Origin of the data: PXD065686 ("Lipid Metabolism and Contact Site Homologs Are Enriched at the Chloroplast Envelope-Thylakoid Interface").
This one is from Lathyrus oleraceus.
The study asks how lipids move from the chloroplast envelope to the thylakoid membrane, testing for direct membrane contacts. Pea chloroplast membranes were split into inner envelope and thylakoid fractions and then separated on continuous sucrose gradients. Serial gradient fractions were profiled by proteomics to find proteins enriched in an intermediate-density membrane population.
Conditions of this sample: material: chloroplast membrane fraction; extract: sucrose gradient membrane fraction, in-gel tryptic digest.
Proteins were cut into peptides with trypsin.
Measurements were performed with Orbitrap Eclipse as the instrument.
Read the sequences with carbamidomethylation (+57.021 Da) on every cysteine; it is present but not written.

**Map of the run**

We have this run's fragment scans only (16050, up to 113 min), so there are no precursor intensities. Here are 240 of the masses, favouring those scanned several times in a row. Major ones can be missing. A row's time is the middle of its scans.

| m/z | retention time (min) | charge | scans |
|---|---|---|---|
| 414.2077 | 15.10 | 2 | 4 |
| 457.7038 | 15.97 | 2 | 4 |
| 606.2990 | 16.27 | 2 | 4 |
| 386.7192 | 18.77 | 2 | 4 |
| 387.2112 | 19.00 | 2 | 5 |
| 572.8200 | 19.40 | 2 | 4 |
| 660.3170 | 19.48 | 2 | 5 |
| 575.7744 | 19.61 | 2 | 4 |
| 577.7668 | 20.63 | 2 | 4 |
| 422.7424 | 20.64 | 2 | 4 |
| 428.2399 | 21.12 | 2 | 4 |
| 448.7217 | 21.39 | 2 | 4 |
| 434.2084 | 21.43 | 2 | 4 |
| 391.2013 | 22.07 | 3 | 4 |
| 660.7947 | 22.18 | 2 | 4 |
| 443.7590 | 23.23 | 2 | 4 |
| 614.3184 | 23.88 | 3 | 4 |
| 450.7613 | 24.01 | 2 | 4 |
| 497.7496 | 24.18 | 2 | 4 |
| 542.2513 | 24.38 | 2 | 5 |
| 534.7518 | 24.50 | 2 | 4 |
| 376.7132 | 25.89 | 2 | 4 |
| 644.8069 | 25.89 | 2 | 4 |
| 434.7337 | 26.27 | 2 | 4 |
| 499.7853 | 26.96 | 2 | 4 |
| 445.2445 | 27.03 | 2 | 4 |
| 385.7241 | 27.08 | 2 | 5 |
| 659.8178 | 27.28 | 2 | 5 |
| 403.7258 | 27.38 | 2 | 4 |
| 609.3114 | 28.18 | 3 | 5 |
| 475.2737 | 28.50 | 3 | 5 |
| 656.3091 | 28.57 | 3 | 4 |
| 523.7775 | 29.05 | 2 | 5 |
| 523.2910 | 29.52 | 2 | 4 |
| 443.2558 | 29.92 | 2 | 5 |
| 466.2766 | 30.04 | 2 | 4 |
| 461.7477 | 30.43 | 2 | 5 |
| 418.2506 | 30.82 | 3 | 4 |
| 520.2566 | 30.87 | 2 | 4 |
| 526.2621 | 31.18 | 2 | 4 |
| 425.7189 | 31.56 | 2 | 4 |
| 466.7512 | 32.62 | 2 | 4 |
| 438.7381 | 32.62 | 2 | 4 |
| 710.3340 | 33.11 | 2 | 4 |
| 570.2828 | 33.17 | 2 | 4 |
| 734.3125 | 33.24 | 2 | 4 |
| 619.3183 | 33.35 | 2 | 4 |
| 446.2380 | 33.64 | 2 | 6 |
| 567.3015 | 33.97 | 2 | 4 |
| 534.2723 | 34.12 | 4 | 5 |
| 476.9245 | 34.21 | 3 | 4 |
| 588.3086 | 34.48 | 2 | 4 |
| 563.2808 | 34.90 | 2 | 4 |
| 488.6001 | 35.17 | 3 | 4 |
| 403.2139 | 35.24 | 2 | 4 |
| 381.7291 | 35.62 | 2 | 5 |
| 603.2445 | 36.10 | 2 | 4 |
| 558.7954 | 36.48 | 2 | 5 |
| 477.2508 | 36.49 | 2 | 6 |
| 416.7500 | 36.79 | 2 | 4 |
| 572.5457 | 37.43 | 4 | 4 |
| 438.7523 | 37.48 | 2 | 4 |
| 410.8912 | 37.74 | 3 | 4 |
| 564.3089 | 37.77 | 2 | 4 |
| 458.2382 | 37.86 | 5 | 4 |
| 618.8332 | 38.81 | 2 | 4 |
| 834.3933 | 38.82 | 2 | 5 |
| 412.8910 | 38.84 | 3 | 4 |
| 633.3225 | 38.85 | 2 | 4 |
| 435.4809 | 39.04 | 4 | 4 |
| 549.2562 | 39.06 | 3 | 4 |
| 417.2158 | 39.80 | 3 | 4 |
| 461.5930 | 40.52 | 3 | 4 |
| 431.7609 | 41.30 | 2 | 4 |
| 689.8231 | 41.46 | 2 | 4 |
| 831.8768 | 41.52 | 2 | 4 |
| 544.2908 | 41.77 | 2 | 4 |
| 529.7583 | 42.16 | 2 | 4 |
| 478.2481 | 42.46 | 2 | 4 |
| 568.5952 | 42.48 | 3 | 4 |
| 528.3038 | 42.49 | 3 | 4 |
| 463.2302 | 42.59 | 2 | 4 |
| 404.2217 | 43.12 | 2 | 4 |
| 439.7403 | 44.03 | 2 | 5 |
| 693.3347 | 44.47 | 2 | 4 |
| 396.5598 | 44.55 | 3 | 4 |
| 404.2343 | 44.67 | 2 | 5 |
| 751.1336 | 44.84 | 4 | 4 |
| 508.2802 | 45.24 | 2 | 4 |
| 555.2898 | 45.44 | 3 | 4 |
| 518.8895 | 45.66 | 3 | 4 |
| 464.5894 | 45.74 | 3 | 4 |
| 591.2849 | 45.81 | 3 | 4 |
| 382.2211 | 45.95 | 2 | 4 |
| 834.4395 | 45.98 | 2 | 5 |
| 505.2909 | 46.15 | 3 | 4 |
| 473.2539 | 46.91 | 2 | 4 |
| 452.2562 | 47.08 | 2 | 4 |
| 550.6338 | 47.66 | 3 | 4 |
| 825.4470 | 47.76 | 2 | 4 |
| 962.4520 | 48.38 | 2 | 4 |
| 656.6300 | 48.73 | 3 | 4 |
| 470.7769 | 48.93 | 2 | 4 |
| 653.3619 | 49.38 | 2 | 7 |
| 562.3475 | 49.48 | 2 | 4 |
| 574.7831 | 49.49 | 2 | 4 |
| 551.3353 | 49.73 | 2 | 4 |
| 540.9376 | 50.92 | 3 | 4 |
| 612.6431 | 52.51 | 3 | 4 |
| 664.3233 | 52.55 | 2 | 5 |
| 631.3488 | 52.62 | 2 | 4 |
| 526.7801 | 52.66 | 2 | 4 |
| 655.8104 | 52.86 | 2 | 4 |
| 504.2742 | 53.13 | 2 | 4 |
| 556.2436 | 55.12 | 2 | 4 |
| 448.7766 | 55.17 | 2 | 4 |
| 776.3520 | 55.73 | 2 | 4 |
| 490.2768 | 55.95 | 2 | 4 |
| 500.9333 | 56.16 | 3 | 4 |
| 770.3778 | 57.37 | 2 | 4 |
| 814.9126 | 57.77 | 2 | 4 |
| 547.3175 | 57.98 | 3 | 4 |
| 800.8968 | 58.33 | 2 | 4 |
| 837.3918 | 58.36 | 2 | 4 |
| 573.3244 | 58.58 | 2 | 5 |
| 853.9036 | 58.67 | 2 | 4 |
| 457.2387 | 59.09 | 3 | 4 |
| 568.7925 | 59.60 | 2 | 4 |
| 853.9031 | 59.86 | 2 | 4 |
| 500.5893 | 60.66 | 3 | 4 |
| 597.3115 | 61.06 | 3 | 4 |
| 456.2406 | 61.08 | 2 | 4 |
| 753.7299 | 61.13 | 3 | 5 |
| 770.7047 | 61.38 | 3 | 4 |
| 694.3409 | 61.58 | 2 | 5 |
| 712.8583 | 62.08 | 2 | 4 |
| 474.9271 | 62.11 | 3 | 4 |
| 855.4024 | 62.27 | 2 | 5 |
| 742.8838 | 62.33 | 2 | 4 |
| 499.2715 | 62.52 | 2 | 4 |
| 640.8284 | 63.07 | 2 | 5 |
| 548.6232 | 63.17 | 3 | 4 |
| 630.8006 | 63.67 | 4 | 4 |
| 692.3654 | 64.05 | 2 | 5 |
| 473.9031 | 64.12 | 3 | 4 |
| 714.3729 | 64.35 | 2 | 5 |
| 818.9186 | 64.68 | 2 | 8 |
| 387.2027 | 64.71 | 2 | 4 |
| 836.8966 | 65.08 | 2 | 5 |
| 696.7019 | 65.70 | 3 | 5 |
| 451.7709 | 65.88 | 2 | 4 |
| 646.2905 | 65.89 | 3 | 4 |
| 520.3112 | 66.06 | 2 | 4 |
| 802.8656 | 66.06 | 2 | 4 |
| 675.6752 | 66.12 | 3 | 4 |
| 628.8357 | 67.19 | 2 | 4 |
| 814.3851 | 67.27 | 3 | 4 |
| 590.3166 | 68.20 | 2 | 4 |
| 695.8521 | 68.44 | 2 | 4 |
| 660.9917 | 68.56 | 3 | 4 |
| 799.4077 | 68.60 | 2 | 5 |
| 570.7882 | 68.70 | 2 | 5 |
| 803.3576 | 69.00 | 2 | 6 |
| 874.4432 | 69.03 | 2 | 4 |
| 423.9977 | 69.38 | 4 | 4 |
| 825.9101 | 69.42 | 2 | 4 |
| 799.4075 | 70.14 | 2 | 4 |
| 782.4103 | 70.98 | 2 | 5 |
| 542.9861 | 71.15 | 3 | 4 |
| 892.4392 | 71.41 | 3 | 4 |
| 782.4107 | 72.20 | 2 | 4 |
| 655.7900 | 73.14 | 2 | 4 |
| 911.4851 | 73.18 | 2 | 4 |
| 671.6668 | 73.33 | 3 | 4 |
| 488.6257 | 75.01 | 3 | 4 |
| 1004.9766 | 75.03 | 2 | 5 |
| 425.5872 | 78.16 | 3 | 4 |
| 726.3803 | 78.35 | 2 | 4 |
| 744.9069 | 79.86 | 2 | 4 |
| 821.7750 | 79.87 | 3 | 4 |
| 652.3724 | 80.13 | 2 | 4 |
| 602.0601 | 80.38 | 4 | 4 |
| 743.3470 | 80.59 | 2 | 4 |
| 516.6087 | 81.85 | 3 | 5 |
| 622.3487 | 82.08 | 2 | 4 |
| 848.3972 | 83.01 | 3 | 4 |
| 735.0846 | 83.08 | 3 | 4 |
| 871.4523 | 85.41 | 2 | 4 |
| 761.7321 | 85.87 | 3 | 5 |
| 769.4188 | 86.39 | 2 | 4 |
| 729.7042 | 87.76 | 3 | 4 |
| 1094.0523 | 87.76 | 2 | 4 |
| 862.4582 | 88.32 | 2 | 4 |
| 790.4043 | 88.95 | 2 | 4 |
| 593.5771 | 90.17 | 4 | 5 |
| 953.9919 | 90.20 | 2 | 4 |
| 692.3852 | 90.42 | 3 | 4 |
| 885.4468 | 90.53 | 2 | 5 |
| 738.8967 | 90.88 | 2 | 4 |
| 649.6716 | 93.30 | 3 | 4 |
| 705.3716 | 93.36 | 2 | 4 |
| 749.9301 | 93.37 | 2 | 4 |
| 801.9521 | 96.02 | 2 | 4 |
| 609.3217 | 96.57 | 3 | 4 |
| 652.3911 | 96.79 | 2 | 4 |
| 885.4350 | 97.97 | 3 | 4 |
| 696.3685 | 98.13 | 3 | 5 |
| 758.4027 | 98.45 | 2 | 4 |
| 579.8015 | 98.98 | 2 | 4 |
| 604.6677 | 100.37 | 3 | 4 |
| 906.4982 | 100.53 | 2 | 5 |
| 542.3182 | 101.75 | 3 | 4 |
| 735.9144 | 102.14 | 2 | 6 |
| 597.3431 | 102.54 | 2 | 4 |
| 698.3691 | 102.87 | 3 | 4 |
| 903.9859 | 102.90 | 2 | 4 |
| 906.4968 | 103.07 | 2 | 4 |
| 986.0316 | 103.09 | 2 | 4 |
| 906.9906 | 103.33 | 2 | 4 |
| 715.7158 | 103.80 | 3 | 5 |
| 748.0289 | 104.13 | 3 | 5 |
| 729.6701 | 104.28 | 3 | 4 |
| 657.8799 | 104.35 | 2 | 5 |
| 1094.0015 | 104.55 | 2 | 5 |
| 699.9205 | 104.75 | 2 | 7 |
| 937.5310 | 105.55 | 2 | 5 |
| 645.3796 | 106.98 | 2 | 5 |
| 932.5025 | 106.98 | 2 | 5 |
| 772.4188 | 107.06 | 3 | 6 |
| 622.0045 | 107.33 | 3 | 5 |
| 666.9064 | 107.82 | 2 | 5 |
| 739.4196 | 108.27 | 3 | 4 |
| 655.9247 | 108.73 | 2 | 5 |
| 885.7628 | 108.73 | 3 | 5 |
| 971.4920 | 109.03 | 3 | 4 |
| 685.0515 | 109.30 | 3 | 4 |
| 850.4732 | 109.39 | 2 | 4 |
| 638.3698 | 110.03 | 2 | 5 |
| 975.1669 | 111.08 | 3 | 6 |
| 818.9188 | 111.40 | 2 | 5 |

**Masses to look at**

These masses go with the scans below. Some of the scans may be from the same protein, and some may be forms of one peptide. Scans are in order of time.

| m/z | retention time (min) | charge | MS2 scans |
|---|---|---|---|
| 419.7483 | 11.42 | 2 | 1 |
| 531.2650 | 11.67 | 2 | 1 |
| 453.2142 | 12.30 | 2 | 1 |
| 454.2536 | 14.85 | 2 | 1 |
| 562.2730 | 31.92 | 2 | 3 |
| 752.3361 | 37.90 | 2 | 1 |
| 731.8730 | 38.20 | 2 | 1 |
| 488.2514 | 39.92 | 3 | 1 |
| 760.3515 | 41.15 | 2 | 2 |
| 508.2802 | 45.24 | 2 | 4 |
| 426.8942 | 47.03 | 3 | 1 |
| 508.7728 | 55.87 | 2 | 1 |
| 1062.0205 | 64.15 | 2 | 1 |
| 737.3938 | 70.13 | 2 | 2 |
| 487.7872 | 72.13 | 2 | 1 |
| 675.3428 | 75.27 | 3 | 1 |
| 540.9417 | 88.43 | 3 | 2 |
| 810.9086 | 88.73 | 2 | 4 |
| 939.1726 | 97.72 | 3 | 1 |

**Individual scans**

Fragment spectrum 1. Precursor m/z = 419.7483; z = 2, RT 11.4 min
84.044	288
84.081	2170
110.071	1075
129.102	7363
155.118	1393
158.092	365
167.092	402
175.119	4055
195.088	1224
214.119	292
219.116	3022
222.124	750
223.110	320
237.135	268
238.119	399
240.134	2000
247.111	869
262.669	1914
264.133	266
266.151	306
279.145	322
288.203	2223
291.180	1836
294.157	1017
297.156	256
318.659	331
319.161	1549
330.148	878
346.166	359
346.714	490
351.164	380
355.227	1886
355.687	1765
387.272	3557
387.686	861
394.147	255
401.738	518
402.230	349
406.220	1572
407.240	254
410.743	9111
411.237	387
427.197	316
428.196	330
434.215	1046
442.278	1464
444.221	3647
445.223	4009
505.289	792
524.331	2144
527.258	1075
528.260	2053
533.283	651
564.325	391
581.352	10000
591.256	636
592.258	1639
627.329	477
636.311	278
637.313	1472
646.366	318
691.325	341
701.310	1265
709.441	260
Match: EKGHVLR - firm, 99%
Source protein: Chalcone isomerase domain-containing protein (KIW84_032202, A0A9D4XV48)
Peak assignments: immonium E-H2O (84.04) | immonium K-NH3 (84.08) | immonium H (110.07) | y_1-NH3 (158.09) | GH-CO internal (167.09) | y_1 (175.12) | GH internal (195.09) | HV internal (237.14) | b_2-H2O (240.13) | y_4++ (262.67) | y_2 (288.20) | y_5++ (291.18) | GHV internal (294.16) | b_3-H2O (297.16) | y_6-NH3++ (346.71) | y_6++ (355.23) | y_3 (387.27) | GHVL internal (407.24) | prec-H2O++ (410.74) | prec-NH3++ (411.24) | b_4-H2O (434.22) | y_4 (524.33) | b_5-H2O (533.28) | y_5-NH3 (564.33) | y_5 (581.35) | b_6-H2O (646.37) | y_6 (709.44)

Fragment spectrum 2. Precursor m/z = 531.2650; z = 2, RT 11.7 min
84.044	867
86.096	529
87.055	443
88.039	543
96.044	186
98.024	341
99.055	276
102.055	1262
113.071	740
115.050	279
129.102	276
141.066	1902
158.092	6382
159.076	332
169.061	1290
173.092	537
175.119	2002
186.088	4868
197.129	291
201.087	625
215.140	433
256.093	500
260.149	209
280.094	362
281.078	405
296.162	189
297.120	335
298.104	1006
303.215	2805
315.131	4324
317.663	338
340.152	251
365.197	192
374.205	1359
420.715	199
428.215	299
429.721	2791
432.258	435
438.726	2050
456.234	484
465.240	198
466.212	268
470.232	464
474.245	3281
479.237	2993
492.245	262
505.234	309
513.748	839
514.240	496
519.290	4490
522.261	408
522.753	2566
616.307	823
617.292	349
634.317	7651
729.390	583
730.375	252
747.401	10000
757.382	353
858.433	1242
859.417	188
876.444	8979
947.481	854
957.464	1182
Match: NAELDSEKR - firm, 99%
Source protein: Chlorophyll a-b binding protein, chloroplastic (KIW84_076717, A0A9D5A3V3)
Peak assignments: immonium E-H2O (84.04) | immonium L/I (86.10) | a_1 (87.06) | immonium D (88.04) | immonium E (102.06) | a_2 (158.09) | b_2-NH3 (169.06) | AE-CO internal (173.09) | y_1 (175.12) | b_2 (186.09) | AE internal (201.09) | y_4++ (260.15) | b_3-H2O (297.12) | b_3-NH3 (298.10) | y_2 (303.22) | b_3 (315.13) | y_5++ (317.66) | y_6-H2O++ (365.20) | y_6++ (374.21) | b_4 (428.22) | y_7-H2O++ (429.72) | y_3 (432.26) | y_7++ (438.73) | y_8-H2O++ (465.24) | y_8++ (474.25) | y_4 (519.29) | prec-H2O++ (522.26) | prec-NH3++ (522.75) | y_5-H2O (616.31) | y_5-NH3 (617.29) | y_5 (634.32) | y_6-H2O (729.39) | y_6-NH3 (730.38) | y_6 (747.40) | y_7-H2O (858.43) | y_7-NH3 (859.42) | y_7 (876.44) | y_8 (947.48)

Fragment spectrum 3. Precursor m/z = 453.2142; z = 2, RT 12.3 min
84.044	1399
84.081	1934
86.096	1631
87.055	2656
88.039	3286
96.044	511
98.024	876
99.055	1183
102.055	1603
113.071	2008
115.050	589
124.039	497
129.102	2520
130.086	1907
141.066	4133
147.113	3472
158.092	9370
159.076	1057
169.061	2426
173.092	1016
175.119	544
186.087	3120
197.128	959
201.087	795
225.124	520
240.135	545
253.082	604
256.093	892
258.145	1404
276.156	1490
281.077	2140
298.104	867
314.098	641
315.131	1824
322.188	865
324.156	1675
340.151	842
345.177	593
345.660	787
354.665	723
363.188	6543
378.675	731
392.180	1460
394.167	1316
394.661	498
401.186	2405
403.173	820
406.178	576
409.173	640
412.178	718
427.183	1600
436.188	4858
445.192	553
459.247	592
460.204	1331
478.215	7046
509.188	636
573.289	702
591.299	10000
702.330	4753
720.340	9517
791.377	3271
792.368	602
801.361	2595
Against scan 2, this peptide measures about 156.10 Da lighter. Shared peaks include scan 2's b_2 and b_3. Moved by the same mass: that scan's y_2 to 147.11 (y_1 here), y_3 to 276.16 (y_2 here), y_4 to 363.19 (y_3 here), y_5 to 478.22 (y_4 here), y_6 to 591.30 (y_5 here).
Match: NAELDSEK - firm, 99%
Source protein: Chlorophyll a-b binding protein, chloroplastic (KIW84_076717, A0A9D5A3V3)
Peak assignments: immonium E-H2O (84.04) | immonium K-NH3 (84.08) | immonium L/I (86.10) | a_1 (87.06) | immonium D (88.04) | immonium E (102.06) | y_1-H2O (129.10) | y_1-NH3 (130.09) | y_1 (147.11) | a_2 (158.09) | b_2-NH3 (169.06) | AE-CO internal (173.09) | b_2 (186.09) | AE internal (201.09) | y_2-H2O (258.15) | y_2 (276.16) | b_3-NH3 (298.10) | b_3 (315.13) | y_3-H2O (345.18) | y_3 (363.19) | ELDS internal (445.19) | y_4-H2O (460.20) | y_4 (478.22) | y_5-H2O (573.29) | y_5 (591.30) | y_6-H2O (702.33) | y_6 (720.34) | y_7 (791.38)

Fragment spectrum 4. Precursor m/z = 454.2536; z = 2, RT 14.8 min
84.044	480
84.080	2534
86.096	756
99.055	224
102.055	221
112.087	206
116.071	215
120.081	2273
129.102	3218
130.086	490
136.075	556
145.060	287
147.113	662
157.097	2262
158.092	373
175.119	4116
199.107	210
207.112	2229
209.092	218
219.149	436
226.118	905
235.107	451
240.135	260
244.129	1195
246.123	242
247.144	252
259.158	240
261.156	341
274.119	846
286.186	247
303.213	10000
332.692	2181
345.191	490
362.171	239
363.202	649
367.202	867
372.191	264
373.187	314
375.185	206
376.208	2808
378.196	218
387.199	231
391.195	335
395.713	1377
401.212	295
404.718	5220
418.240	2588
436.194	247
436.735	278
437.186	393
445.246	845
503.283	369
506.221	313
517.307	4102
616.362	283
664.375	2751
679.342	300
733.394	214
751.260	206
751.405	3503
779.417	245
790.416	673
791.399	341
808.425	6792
Match: VGSFVDKR - firm, 99%
Source protein: Zeta-carotene desaturase (KIW84_063968, A0A9D5A5I4)
Peak assignments: immonium K-NH3 (84.08) | immonium R-NH3 (112.09) | immonium F (120.08) | a_2 (129.10) | GS internal (145.06) | b_2 (157.10) | y_1-NH3 (158.09) | y_1 (175.12) | SF-CO internal (207.11) | FV-CO internal (219.15) | b_3-H2O (226.12) | SF internal (235.11) | b_3 (244.13) | FV internal (247.14) | y_4++ (259.16) | y_2-NH3 (286.19) | y_2 (303.21) | y_5++ (332.69) | FVD internal (362.17) | a_4 (363.20) | b_4-H2O (373.19) | y_6++ (376.21) | b_4 (391.20) | y_7-H2O++ (395.71) | y_3-NH3 (401.21) | y_7++ (404.72) | y_3 (418.24) | prec-H2O++ (445.25) | y_4 (517.31) | y_5 (664.38) | y_6 (751.41) | y_7-H2O (790.42) | y_7-NH3 (791.40) | y_7 (808.43)

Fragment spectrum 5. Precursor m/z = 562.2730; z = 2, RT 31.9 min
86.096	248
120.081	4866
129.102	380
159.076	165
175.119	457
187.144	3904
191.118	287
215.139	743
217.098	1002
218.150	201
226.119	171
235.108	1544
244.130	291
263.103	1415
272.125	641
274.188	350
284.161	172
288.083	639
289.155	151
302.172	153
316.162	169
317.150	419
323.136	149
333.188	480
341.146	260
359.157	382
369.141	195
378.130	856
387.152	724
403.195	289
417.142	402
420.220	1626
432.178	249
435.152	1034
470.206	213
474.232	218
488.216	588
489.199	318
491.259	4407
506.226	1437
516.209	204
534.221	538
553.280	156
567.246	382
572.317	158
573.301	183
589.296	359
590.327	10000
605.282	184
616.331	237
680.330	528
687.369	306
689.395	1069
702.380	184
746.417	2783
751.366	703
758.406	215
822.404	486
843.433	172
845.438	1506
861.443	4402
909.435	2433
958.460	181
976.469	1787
Match: FDDGVVASGTR - firm, 99%
Source protein: Ethanolamine-phosphate cytidylyltransferase (KIW84_033847, A0A9D4XZ43)
Peak assignments: immonium F (120.08) | AS internal (159.08) | y_1 (175.12) | a_2 (235.11) | b_2 (263.10) | DGV internal (272.13) | DDG internal (288.08) | y_3-NH3 (316.16) | y_3 (333.19) | b_3 (378.13) | DDGV internal (387.15) | y_4-NH3 (403.20) | b_4-H2O (417.14) | y_4 (420.22) | b_4 (435.15) | y_5-NH3 (474.23) | y_5 (491.26) | a_5 (506.23) | b_5-H2O (516.21) | b_5 (534.22) | y_6-H2O (572.32) | y_6-NH3 (573.30) | y_6 (590.33) | y_7 (689.40) | y_8 (746.42) | y_9-H2O (843.43) | y_9 (861.44) | y_10-H2O (958.46) | y_10 (976.47)
Probably mixed in: TLSAALM[Oxidation]SDAK (2+, m/z 562.29): b_2 (215.14) | y_2 (218.15) | b_3 (302.17) | y_5 (567.25) | y_6 (680.33) | y_7 (751.37) | y_8 (822.40) | y_9 (909.44)

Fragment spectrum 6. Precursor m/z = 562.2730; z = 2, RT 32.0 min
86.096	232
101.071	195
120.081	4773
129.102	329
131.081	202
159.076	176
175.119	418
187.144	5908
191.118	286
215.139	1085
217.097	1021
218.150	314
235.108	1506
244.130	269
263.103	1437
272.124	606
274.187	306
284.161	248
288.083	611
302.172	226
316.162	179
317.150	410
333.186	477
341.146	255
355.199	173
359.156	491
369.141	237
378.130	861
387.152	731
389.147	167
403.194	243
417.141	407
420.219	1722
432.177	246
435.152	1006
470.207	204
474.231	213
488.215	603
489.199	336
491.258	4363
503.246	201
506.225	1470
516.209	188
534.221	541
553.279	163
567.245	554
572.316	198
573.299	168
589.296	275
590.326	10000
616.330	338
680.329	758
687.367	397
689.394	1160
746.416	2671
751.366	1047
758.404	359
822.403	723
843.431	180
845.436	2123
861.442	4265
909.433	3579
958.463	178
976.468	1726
Same precursor as scan 5 and at about the same time. The peaks in common include scan 5's y_3, y_4, y_5, y_6, y_7, y_8, y_9 and y_10.
Match: FDDGVVASGTR - firm, 99%
Source protein: Ethanolamine-phosphate cytidylyltransferase (KIW84_033847, A0A9D4XZ43)
Peak assignments: immonium F (120.08) | AS-CO internal (131.08) | AS internal (159.08) | y_1 (175.12) | a_2 (235.11) | b_2 (263.10) | DGV internal (272.12) | DDG internal (288.08) | y_3-NH3 (316.16) | y_3 (333.19) | b_3 (378.13) | DDGV internal (387.15) | y_4-NH3 (403.19) | b_4-H2O (417.14) | y_4 (420.22) | b_4 (435.15) | y_5-NH3 (474.23) | y_5 (491.26) | a_5 (506.23) | b_5-H2O (516.21) | b_5 (534.22) | y_6-H2O (572.32) | y_6-NH3 (573.30) | y_6 (590.33) | y_7 (689.39) | y_8 (746.42) | y_9-H2O (843.43) | y_9 (861.44) | y_10-H2O (958.46) | y_10 (976.47)
Probably mixed in: TLSAALM[Oxidation]SDAK (2+, m/z 562.29): b_2 (215.14) | y_2 (218.15) | b_3 (302.17) | y_5 (567.25) | y_6 (680.33) | y_7 (751.37) | y_8 (822.40) | y_9 (909.43)

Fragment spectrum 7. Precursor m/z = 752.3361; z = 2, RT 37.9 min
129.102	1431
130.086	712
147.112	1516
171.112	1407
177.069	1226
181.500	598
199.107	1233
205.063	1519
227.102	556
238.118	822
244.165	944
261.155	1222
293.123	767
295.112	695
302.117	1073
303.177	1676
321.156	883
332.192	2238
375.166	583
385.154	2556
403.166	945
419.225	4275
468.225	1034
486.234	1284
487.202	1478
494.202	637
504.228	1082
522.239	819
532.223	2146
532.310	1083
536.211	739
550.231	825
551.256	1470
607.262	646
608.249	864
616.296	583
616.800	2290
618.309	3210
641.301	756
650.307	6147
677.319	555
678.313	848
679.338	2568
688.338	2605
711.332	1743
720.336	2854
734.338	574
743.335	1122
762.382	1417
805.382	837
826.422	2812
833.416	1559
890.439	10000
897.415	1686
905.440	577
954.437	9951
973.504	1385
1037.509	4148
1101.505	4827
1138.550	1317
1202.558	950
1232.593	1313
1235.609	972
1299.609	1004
Match: unassigned

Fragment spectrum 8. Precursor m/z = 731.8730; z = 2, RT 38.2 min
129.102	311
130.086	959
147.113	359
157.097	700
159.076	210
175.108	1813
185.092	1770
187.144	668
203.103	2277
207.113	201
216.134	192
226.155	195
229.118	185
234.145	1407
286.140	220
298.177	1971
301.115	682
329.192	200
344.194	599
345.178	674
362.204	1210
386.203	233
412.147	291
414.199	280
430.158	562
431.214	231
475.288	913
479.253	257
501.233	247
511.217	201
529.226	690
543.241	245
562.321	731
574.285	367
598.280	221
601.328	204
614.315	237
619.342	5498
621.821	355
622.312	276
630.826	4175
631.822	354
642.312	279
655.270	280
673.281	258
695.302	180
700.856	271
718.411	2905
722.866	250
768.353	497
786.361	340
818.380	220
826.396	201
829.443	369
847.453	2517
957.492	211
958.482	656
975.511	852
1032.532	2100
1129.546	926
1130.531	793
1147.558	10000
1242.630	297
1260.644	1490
Match: TTIDGQEVGSIQSK - firm, 99%
Source protein: Chalcone isomerase domain-containing protein (KIW84_032202, A0A9D4XV48)
Peak assignments: y_1-H2O (129.10) | y_1-NH3 (130.09) | y_1 (147.11) | VG internal (157.10) | a_2 (175.11) | b_2-H2O (185.09) | b_2 (203.10) | y_2-H2O (216.13) | ID internal (229.12) | y_2 (234.15) | IDG internal (286.14) | b_3-H2O (298.18) | DGQ internal (301.12) | y_3-H2O (344.19) | y_3-NH3 (345.18) | y_3 (362.20) | GSIQ internal (386.20) | IDGQ internal (414.20) | DGQE internal (430.16) | b_4 (431.21) | y_4 (475.29) | y_9-H2O++ (479.25) | y_5 (562.32) | y_11++ (574.29) | b_6-H2O (598.28) | y_6-H2O (601.33) | y_6 (619.34) | y_12-H2O++ (621.82) | y_12-NH3++ (622.31) | y_12++ (630.83) | y_7 (718.41) | prec-H2O++ (722.87) | b_8-H2O (826.40) | y_8-H2O (829.44) | y_8 (847.45) | y_9-NH3 (958.48) | y_9 (975.51) | y_10 (1032.53) | y_11-H2O (1129.55) | y_11-NH3 (1130.53) | y_11 (1147.56) | y_12-H2O (1242.63) | y_12 (1260.64)

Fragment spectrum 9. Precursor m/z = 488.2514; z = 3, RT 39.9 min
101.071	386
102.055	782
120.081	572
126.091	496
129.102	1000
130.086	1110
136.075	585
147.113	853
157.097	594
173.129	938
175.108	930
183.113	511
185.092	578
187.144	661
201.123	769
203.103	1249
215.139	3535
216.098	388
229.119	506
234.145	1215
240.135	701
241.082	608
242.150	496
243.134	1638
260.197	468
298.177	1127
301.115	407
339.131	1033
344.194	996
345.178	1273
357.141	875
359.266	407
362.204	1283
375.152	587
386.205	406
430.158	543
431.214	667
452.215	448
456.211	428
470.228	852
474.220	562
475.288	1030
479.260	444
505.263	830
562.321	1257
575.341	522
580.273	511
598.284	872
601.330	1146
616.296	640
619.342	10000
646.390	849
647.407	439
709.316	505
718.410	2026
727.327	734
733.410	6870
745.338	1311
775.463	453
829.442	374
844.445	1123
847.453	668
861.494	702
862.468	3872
Same neutral mass as scan 8, in a different charge state, but 2 min later. The peaks in common include that scan's y_1, y_2, y_3, y_4, y_5, y_6, y_7 and y_8.
Match: TTIDGQEVGSIQSK - firm, 99%
Source protein: Chalcone isomerase domain-containing protein (KIW84_032202, A0A9D4XV48)
Peak assignments: immonium Q (101.07) | immonium E (102.06) | y_1-H2O (129.10) | y_1-NH3 (130.09) | y_1 (147.11) | VG internal (157.10) | SI-CO internal (173.13) | a_2 (175.11) | SI-H2O internal (183.11) | b_2-H2O (185.09) | TI-CO internal (187.14) | SI internal (201.12) | b_2 (203.10) | TI internal (215.14) | QS internal (216.10) | ID internal (229.12) | y_2 (234.15) | IQ internal (242.15) | b_3-H2O (298.18) | DGQ internal (301.12) | y_3-H2O (344.19) | y_3-NH3 (345.18) | y_3 (362.20) | GSIQ internal (386.21) | DGQE internal (430.16) | b_4 (431.21) | b_5-H2O (470.23) | y_4 (475.29) | y_9-H2O++ (479.26) | y_5 (562.32) | b_6-H2O (598.28) | y_6-H2O (601.33) | b_6 (616.30) | y_6 (619.34) | y_7 (718.41) | b_7-H2O (727.33) | b_7 (745.34) | y_8-H2O (829.44) | y_8 (847.45)

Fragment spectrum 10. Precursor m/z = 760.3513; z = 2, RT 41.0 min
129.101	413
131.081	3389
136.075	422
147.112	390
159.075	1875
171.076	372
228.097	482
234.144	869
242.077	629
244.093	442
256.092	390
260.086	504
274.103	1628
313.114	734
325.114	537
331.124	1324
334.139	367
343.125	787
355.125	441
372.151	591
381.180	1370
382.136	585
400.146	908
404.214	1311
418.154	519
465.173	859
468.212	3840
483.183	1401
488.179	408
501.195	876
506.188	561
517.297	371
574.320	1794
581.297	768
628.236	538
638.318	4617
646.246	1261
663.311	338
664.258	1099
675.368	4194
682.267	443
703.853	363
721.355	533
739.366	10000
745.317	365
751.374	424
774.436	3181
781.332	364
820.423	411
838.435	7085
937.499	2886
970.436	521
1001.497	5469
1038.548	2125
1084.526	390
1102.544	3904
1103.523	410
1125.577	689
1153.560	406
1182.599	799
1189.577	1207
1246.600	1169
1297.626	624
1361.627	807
Match: SADGSTYVTGLSM[Oxidation]SK - firm, 99%
Source protein: Zeta-carotene desaturase (KIW84_063968, A0A9D5A5I4)
Peak assignments: y_1-H2O (129.10) | a_2 (131.08) | immonium Y (136.08) | y_1 (147.11) | b_2 (159.08) | y_2 (234.14) | DGS-H2O internal (242.08) | ADG internal (244.09) | b_3-H2O (256.09) | DGS internal (260.09) | b_3 (274.10) | b_4-H2O (313.11) | b_4 (331.12) | y_3 (381.18) | b_5-H2O (400.15) | y_4-CH4SO (404.21) | b_5 (418.15) | y_4 (468.21) | b_6-H2O (501.20) | y_5-CH4SO (517.30) | y_6-CH4SO (574.32) | y_5 (581.30) | y_6 (638.32) | b_7-H2O (664.26) | y_7-CH4SO (675.37) | b_7 (682.27) | y_7-H2O (721.36) | y_7 (739.37) | y_8-CH4SO (774.44) | b_8 (781.33) | y_8-H2O (820.42) | y_8 (838.44) | y_9-CH4SO (937.50) | y_9 (1001.50) | y_10-CH4SO (1038.55) | y_10-H2O (1084.53) | y_10 (1102.54) | y_11-CH4SO (1125.58) | y_12-CH4SO (1182.60) | y_11 (1189.58) | y_12 (1246.60) | y_13-CH4SO (1297.63) | y_13 (1361.63)

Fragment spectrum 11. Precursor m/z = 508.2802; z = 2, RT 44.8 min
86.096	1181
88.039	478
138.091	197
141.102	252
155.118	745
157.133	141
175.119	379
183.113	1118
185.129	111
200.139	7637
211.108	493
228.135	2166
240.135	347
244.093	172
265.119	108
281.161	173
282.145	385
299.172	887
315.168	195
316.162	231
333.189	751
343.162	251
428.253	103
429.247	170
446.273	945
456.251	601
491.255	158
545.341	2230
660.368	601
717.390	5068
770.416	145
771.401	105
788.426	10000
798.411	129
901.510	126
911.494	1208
Match: NLAGDVIGTR - firm, 99%
Source protein: Chlorophyll a-b binding protein, chloroplastic (KIW84_076717, A0A9D5A3V3)
Peak assignments: immonium L/I (86.10) | immonium D (88.04) | LA-CO internal (157.13) | y_1 (175.12) | LA internal (185.13) | a_2 (200.14) | b_2-NH3 (211.11) | b_2 (228.14) | AGD internal (244.09) | b_3-H2O (281.16) | b_3-NH3 (282.15) | b_3 (299.17) | y_3-NH3 (316.16) | y_3 (333.19) | AGDV internal (343.16) | y_4-NH3 (429.25) | y_4 (446.27) | y_5 (545.34) | y_6 (660.37) | y_7 (717.39) | y_8-H2O (770.42) | y_8-NH3 (771.40) | y_8 (788.43) | y_9 (901.51)

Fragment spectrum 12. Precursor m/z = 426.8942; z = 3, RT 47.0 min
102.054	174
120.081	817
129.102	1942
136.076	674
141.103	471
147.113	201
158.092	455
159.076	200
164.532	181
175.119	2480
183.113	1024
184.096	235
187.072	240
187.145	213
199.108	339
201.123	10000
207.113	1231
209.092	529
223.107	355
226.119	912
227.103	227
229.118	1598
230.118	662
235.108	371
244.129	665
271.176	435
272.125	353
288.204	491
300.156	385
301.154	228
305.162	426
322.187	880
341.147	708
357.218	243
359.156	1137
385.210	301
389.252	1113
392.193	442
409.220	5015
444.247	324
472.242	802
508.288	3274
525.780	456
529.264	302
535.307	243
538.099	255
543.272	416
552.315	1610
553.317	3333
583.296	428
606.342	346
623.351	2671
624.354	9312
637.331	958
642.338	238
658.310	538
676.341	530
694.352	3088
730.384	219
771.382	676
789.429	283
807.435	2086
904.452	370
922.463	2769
Match: IDKDLGEVSFR - firm, 99%
Source protein: Fe-S cluster assembly factor HCF101, chloroplastic (KIW84_011032, A0A9D5BE76)
Peak assignments: immonium E (102.05) | immonium F (120.08) | y_1-NH3 (158.09) | GE-CO internal (159.08) | y_1 (175.12) | GE internal (187.07) | a_2 (201.12) | SF-CO internal (207.11) | b_2 (229.12) | SF internal (235.11) | DK internal (244.13) | y_2-NH3 (305.16) | y_2 (322.19) | DKD internal (359.16) | y_3-NH3 (392.19) | y_3 (409.22) | a_4 (444.25) | b_4 (472.24) | y_4 (508.29) | y_9++ (525.78) | y_10++ (583.30) | y_5 (637.33) | y_6-H2O (676.34) | y_6 (694.35) | b_7 (771.38) | y_7-H2O (789.43) | y_7 (807.44) | y_8-H2O (904.45) | y_8 (922.46)
Probably mixed in: DLAYTLR (2+, m/z 426.23): y_2 (288.20) | b_3 (300.16) | y_3 (389.25) | y_4 (552.32) | y_5 (623.35)

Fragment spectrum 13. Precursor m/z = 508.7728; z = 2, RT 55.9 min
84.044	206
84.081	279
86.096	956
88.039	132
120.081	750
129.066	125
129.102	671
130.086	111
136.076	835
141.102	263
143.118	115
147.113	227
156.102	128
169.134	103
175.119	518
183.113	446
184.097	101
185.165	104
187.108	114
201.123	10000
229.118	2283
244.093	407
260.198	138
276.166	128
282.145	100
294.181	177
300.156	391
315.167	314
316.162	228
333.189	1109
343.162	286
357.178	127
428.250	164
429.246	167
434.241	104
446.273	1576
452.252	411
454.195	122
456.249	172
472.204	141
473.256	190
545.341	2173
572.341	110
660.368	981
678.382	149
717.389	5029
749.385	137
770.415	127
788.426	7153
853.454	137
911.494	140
Relative to scan 11, this peptide measures about 0.99 Da heavier. Shared peaks include scan 11's y_1, y_3, y_4, y_5, y_6, y_7 and y_8. Shifted by that mass: that scan's b_2 to 229.12, b_3 to 300.16.
Match: N[Deamidated]LAGDVIGTR - firm, 98%
Source protein: Chlorophyll a-b binding protein, chloroplastic (KIW84_076717, A0A9D5A3V3)
Peak assignments: immonium L/I (86.10) | a_1 (88.04) | AG internal (129.07) | y_1 (175.12) | a_2 (201.12) | b_2 (229.12) | AGD internal (244.09) | y_2 (276.17) | b_3-H2O (282.15) | b_3 (300.16) | y_3-NH3 (316.16) | y_3 (333.19) | AGDV internal (343.16) | b_4 (357.18) | y_4-NH3 (429.25) | y_4 (446.27) | b_5-H2O (454.20) | b_5 (472.20) | y_5 (545.34) | y_6 (660.37) | y_7 (717.39) | y_8-H2O (770.42) | y_8 (788.43)

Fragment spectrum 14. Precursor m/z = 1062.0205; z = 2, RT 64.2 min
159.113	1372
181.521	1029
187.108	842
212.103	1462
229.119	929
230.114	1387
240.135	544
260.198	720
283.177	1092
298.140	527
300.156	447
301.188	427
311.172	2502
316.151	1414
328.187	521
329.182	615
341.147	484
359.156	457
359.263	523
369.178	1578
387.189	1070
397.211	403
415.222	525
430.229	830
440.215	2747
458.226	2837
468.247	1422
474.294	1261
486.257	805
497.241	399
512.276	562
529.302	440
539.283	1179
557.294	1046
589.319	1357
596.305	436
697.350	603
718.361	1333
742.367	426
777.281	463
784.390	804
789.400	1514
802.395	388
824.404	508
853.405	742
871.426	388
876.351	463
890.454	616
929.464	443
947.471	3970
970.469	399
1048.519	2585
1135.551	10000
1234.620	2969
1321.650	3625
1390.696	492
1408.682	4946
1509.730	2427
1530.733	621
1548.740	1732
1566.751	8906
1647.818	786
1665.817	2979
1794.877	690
Match: AASVEVGTSSVSTGTAEDDVLK - firm, 99%
Source protein: Fe-S cluster assembly factor HCF101, chloroplastic (KIW84_011032, A0A9D5BE76)
Peak assignments: SV-CO internal (159.11) | SV internal (187.11) | b_3-H2O (212.10) | VE internal (229.12) | b_3 (230.11) | y_2 (260.20) | SVE-H2O internal (298.14) | a_4 (301.19) | b_4-H2O (311.17) | SVE internal (316.15) | VEV internal (328.19) | b_4 (329.18) | GTAE internal (359.16) | y_3 (359.26) | ASVE internal (387.19) | SVEV internal (415.22) | a_5 (430.23) | b_5-H2O (440.22) | b_5 (458.23) | y_4 (474.29) | a_6 (529.30) | b_6-H2O (539.28) | b_6 (557.29) | y_5 (589.32) | b_7-H2O (596.31) | b_8-H2O (697.35) | y_6 (718.36) | b_9-H2O (784.39) | y_7 (789.40) | b_9 (802.40) | y_17-H2O++ (824.40) | y_8 (890.45) | y_9-H2O (929.46) | y_9 (947.47) | y_10 (1048.52) | y_11 (1135.55) | y_12 (1234.62) | y_13 (1321.65) | y_14 (1408.68) | y_15 (1509.73) | y_16-H2O (1548.74) | y_16 (1566.75) | y_17-H2O (1647.82) | y_17 (1665.82) | y_18 (1794.88)

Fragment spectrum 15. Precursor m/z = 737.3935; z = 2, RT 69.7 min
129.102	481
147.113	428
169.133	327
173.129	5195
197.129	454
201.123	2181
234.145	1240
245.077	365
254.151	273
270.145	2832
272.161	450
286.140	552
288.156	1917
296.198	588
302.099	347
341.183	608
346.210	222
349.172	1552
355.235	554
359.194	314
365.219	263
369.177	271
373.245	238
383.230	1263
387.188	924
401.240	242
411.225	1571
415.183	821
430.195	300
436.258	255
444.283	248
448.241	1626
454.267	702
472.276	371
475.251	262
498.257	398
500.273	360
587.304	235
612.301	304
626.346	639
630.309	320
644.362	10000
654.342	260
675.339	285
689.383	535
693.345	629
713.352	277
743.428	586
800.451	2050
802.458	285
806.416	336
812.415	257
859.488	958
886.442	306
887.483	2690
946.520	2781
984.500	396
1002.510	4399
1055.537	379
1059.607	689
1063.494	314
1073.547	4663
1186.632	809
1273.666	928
Match: SLSLADSGVPVVDSK - firm, 99%
Source protein: Chalcone isomerase domain-containing protein (KIW84_032202, A0A9D4XV48)
Peak assignments: y_1-H2O (129.10) | y_1 (147.11) | VP-CO internal (169.13) | a_2 (173.13) | VP internal (197.13) | b_2 (201.12) | y_2 (234.15) | GVP internal (254.15) | b_3-H2O (270.15) | SLA internal (272.16) | b_3 (288.16) | VPV internal (296.20) | SGVP internal (341.18) | y_3 (349.17) | a_4 (373.25) | b_4-H2O (383.23) | SLAD internal (387.19) | b_4 (401.24) | PVVD internal (411.23) | a_5 (444.28) | y_4 (448.24) | b_5-H2O (454.27) | b_5 (472.28) | PVVDS internal (498.26) | b_6 (587.30) | y_6-H2O (626.35) | y_6 (644.36) | b_8-H2O (713.35) | y_7 (743.43) | y_8 (800.45) | b_9-H2O (812.42) | y_9 (887.48) | y_10-H2O (984.50) | y_10 (1002.51) | y_11-H2O (1055.54) | y_11 (1073.55) | y_12 (1186.63) | y_13 (1273.67)

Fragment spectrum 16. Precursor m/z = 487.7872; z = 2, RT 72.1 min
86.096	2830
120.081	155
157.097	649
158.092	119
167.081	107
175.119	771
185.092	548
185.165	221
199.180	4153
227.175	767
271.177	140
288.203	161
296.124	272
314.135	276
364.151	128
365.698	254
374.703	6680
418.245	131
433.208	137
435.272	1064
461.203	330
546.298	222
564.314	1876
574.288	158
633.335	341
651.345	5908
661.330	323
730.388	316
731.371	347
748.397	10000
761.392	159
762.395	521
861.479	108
Match: LLPSEFLR - firm, 99%
Source protein: Saccharopine dehydrogenase NADP binding domain-containing protein (KIW84_074118, A0A9D4VRV3)
Peak assignments: immonium L/I (86.10) | immonium F (120.08) | PS-CO internal (157.10) | y_1-NH3 (158.09) | PS-H2O internal (167.08) | y_1 (175.12) | PS internal (185.09) | a_2 (199.18) | b_2 (227.18) | y_2-NH3 (271.18) | y_2 (288.20) | PSE-H2O internal (296.12) | PSE internal (314.14) | SEF internal (364.15) | y_6-H2O++ (365.70) | y_6++ (374.70) | y_3-NH3 (418.25) | y_3 (435.27) | PSEF internal (461.20) | y_4 (564.31) | PSEFL internal (574.29) | y_5-H2O (633.34) | y_5 (651.35) | y_6-H2O (730.39) | y_6-NH3 (731.37) | y_6 (748.40) | y_7 (861.48)

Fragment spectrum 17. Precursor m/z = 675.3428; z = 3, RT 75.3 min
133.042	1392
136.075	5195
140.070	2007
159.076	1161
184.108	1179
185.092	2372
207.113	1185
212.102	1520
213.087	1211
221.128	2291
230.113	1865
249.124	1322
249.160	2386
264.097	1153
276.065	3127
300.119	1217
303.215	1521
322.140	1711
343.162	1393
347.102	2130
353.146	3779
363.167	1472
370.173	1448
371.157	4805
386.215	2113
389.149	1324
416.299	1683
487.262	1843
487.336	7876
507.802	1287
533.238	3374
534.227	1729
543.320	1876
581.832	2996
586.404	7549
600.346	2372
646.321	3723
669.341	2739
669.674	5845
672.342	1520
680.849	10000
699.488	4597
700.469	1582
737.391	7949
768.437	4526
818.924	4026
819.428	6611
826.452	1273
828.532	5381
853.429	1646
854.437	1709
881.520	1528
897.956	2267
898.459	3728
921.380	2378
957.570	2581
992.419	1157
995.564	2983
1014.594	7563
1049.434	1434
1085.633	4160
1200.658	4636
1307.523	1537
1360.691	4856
Match: QTSAYICDAGEELVALRK - firm, 99%
Source protein: Zeta-carotene desaturase (KIW84_063968, A0A9D5A5I4)
Peak assignments: immonium C(cam) (133.04) | immonium Y (136.08) | SA internal (159.08) | b_2-H2O (212.10) | b_2-NH3 (213.09) | b_2 (230.11) | CD internal (276.07) | b_3-NH3 (300.12) | y_2 (303.22) | SAY internal (322.14) | CDA internal (347.10) | b_4-H2O (370.17) | b_4-NH3 (371.16) | ICD internal (389.15) | y_3 (416.30) | y_4 (487.34) | y_9++ (507.80) | b_5-H2O (533.24) | y_10++ (543.32) | y_5 (586.40) | b_6-H2O (646.32) | prec-H2O+++ (669.34) | prec-NH3+++ (669.67) | y_12-NH3++ (672.34) | y_12++ (680.85) | y_6 (699.49) | y_13++ (737.39) | y_14++ (818.92) | y_14++ 13C (819.43) | y_7 (828.53) | y_15++ (854.44) | y_16++ (897.96) | y_16++ 13C (898.46) | b_8-H2O (921.38) | y_8 (957.57) | b_9-H2O (992.42) | y_9 (1014.59) | b_10-H2O (1049.43) | y_10 (1085.63) | y_11 (1200.66) | b_12-H2O (1307.52) | y_12 (1360.69)

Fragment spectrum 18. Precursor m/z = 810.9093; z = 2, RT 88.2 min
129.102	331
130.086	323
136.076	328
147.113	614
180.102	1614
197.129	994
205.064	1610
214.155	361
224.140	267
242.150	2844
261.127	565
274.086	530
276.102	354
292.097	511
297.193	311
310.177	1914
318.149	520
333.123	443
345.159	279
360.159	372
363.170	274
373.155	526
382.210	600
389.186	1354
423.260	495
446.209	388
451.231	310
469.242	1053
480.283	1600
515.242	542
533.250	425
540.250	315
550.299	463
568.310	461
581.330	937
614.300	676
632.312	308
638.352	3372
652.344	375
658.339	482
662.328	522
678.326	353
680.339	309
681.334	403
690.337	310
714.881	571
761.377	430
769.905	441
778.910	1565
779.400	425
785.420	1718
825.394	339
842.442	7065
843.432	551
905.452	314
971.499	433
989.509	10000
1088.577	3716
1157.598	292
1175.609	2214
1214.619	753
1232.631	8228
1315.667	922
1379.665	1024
Match: GALM[Oxidation]GSVFGFGTGLYK - firm, 99%
Source protein: Uncharacterized protein (KIW84_020287, A0A9D4Y4L1)
Peak assignments: y_1-H2O (129.10) | y_1-NH3 (130.09) | immonium Y (136.08) | y_1 (147.11) | M[Oxidation]G internal (205.06) | a_3 (214.16) | b_3-H2O (224.14) | b_3 (242.15) | LM[Oxidation] internal (261.13) | M[Oxidation]GS-H2O internal (274.09) | M[Oxidation]GS internal (292.10) | y_2 (310.18) | LM[Oxidation]G internal (318.15) | GFGT internal (363.17) | b_5-CH4SO (382.21) | b_4 (389.19) | y_3 (423.26) | b_5 (446.21) | VFGF internal (451.23) | b_6-CH4SO (469.24) | y_4 (480.28) | b_7-CH4SO (568.31) | y_5 (581.33) | b_7-H2O (614.30) | b_7 (632.31) | y_6 (638.35) | y_13-CH4SO++ (658.34) | y_13-H2O++ (681.33) | y_13++ (690.34) | prec-CH4SO++ (778.91) | y_7 (785.42) | y_8 (842.44) | y_9-H2O (971.50) | y_9 (989.51) | y_10 (1088.58) | y_11-H2O (1157.60) | y_11 (1175.61) | y_12-H2O (1214.62) | y_12 (1232.63) | y_13-CH4SO (1315.67) | y_13 (1379.67)

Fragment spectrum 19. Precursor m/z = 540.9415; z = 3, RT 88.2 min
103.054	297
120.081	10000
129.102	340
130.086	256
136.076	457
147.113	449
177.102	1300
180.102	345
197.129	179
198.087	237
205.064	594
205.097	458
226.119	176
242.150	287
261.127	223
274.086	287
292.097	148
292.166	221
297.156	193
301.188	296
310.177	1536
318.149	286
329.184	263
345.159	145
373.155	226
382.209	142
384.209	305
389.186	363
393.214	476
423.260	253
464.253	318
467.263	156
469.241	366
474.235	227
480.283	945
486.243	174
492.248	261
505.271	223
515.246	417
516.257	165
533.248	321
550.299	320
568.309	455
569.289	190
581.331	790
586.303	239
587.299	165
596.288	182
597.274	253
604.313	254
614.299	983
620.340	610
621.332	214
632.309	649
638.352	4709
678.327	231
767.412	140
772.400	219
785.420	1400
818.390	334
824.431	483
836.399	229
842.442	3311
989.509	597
The same neutral mass as scan 18, in a different charge state and at about the same time. The peaks in common include scan 18's y_2, y_3, y_4, y_5, y_6, y_7, y_8 and y_9.
Match: GALM[Oxidation]GSVFGFGTGLYK - firm, 99%
Source protein: Uncharacterized protein (KIW84_020287, A0A9D4Y4L1)
Peak assignments: immonium F (120.08) | y_1-H2O (129.10) | y_1-NH3 (130.09) | immonium Y (136.08) | y_1 (147.11) | FG-CO internal (177.10) | M[Oxidation]G internal (205.06) | FG internal (205.10) | b_3 (242.15) | LM[Oxidation] internal (261.13) | M[Oxidation]GS-H2O internal (274.09) | M[Oxidation]GS internal (292.10) | y_2-H2O (292.17) | y_2 (310.18) | LM[Oxidation]G internal (318.15) | GTGL internal (329.18) | b_5-CH4SO (382.21) | y_7-H2O++ (384.21) | b_4 (389.19) | y_7++ (393.21) | y_3 (423.26) | b_6-CH4SO (469.24) | y_4 (480.28) | b_7-CH4SO (568.31) | y_5 (581.33) | a_7 (604.31) | b_7-H2O (614.30) | y_6-H2O (620.34) | b_7 (632.31) | y_6 (638.35) | y_7-H2O (767.41) | b_9-CH4SO (772.40) | y_7 (785.42) | b_9-H2O (818.39) | y_8-H2O (824.43) | b_9 (836.40) | y_8 (842.44) | y_9 (989.51)

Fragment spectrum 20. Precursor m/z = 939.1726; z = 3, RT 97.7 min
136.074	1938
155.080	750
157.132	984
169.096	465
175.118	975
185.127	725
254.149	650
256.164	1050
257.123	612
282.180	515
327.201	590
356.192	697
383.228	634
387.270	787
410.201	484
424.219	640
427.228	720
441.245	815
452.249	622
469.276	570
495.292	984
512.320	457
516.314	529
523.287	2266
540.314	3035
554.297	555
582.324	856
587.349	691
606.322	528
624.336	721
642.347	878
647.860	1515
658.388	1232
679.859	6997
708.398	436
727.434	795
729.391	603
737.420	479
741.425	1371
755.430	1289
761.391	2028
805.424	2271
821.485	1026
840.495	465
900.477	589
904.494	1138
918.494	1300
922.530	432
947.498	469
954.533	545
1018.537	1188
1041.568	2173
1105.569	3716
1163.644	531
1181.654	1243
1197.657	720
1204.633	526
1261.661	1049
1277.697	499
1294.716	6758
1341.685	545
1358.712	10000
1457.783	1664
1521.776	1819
Match: ALAANVPAITTTGIYPGVSNVM[Oxidation]AAELVR - firm, 99%
Source protein: Saccharopine dehydrogenase NADP binding domain-containing protein (KIW84_074118, A0A9D4VRV3)
Peak assignments: immonium Y (136.07) | PG internal (155.08) | a_2 (157.13) | PA internal (169.10) | y_1 (175.12) | b_2 (185.13) | PGV internal (254.15) | b_3 (256.16) | AAN internal (257.12) | PAI internal (282.18) | b_4 (327.20) | AANV internal (356.19) | PAIT internal (383.23) | y_3 (387.27) | b_5-NH3 (424.22) | b_5 (441.25) | a_6 (512.32) | y_4 (516.31) | b_6-NH3 (523.29) | b_6 (540.31) | PGVSNV internal (554.30) | y_5 (587.35) | y_13-CH4SO++ (647.86) | y_6 (658.39) | y_13++ (679.86) | b_8 (708.40) | y_14-CH4SO++ (729.39) | y_7-CH4SO (741.43) | y_14++ (761.39) | y_7 (805.42) | b_9 (821.49) | y_8-CH4SO (840.50) | y_8 (904.49) | b_10 (922.53) | y_18++ (947.50) | y_9-CH4SO (954.53) | y_9 (1018.54) | y_10-CH4SO (1041.57) | y_10 (1105.57) | b_13-H2O (1163.64) | b_13 (1181.65) | y_12-CH4SO (1197.66) | y_11 (1204.63) | y_12 (1261.66) | b_14-NH3 (1277.70) | b_14 (1294.72) | y_13-NH3 (1341.69) | y_13 (1358.71) | b_15 (1457.78) | y_14 (1521.78)

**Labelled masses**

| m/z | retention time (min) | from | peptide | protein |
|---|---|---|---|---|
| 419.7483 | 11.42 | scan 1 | EKGHVLR | Chalcone isomerase domain-containing protein (A0A9D4XV48) |
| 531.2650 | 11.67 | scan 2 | NAELDSEKR | Chlorophyll a-b binding protein, chloroplastic (A0A9D5A3V3) |
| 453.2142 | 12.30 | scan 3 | NAELDSEK | Chlorophyll a-b binding protein, chloroplastic (A0A9D5A3V3) |
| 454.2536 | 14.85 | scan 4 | VGSFVDKR | Zeta-carotene desaturase (A0A9D5A5I4) |
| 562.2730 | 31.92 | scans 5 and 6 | FDDGVVASGTR | Ethanolamine-phosphate cytidylyltransferase (A0A9D4XZ43) |
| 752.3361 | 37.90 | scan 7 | unassigned | - |
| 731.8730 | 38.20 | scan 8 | TTIDGQEVGSIQSK | Chalcone isomerase domain-containing protein (A0A9D4XV48) |
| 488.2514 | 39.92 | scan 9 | TTIDGQEVGSIQSK | Chalcone isomerase domain-containing protein (A0A9D4XV48) |
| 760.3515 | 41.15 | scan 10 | SADGSTYVTGLSM[Oxidation]SK | Zeta-carotene desaturase (A0A9D5A5I4) |
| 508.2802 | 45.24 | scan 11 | NLAGDVIGTR | Chlorophyll a-b binding protein, chloroplastic (A0A9D5A3V3) |
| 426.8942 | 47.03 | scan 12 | IDKDLGEVSFR | Fe-S cluster assembly factor HCF101, chloroplastic (A0A9D5BE76) |
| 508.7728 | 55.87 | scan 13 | N[Deamidated]LAGDVIGTR | Chlorophyll a-b binding protein, chloroplastic (A0A9D5A3V3) |
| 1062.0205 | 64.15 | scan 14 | AASVEVGTSSVSTGTAEDDVLK | Fe-S cluster assembly factor HCF101, chloroplastic (A0A9D5BE76) |
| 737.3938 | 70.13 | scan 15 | SLSLADSGVPVVDSK | Chalcone isomerase domain-containing protein (A0A9D4XV48) |
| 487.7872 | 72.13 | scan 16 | LLPSEFLR | Saccharopine dehydrogenase NADP binding domain-containing protein (A0A9D4VRV3) |
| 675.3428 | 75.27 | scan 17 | QTSAYICDAGEELVALRK | Zeta-carotene desaturase (A0A9D5A5I4) |
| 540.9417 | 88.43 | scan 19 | GALM[Oxidation]GSVFGFGTGLYK | Uncharacterized protein (A0A9D4Y4L1) |
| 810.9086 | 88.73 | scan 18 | GALM[Oxidation]GSVFGFGTGLYK | Uncharacterized protein (A0A9D4Y4L1) |
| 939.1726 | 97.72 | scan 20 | ALAANVPAITTTGIYPGVSNVM[Oxidation]AAELVR | Saccharopine dehydrogenase NADP binding domain-containing protein (A0A9D4VRV3) |

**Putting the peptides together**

- Scans 1, 8, 9 and 15: 3 peptides of Chalcone isomerase domain-containing protein (KIW84_032202, A0A9D4XV48). These scans cover residues 71-85 and 227-247 of its 281 residues.
- Scans 2, 3, 11 and 13: 3 peptides of Chlorophyll a-b binding protein, chloroplastic (KIW84_076717, A0A9D5A3V3). These scans cover residues 105-114 and 208-216 of its 291 residues.
- Scans 4, 10 and 17: 3 peptides of Zeta-carotene desaturase (KIW84_063968, A0A9D5A5I4). These scans cover residues 107-114, 319-333 and 537-554 of its 576 residues.
- Scans 12 and 14: 2 peptides of Fe-S cluster assembly factor HCF101, chloroplastic (KIW84_011032, A0A9D5BE76). These scans cover residues 81-102 and 127-137 of its 545 residues.
- Scans 16 and 20: 2 peptides of Saccharopine dehydrogenase NADP binding domain-containing protein (KIW84_074118, A0A9D4VRV3). These scans cover residues 150-177 and 324-331 of its 455 residues.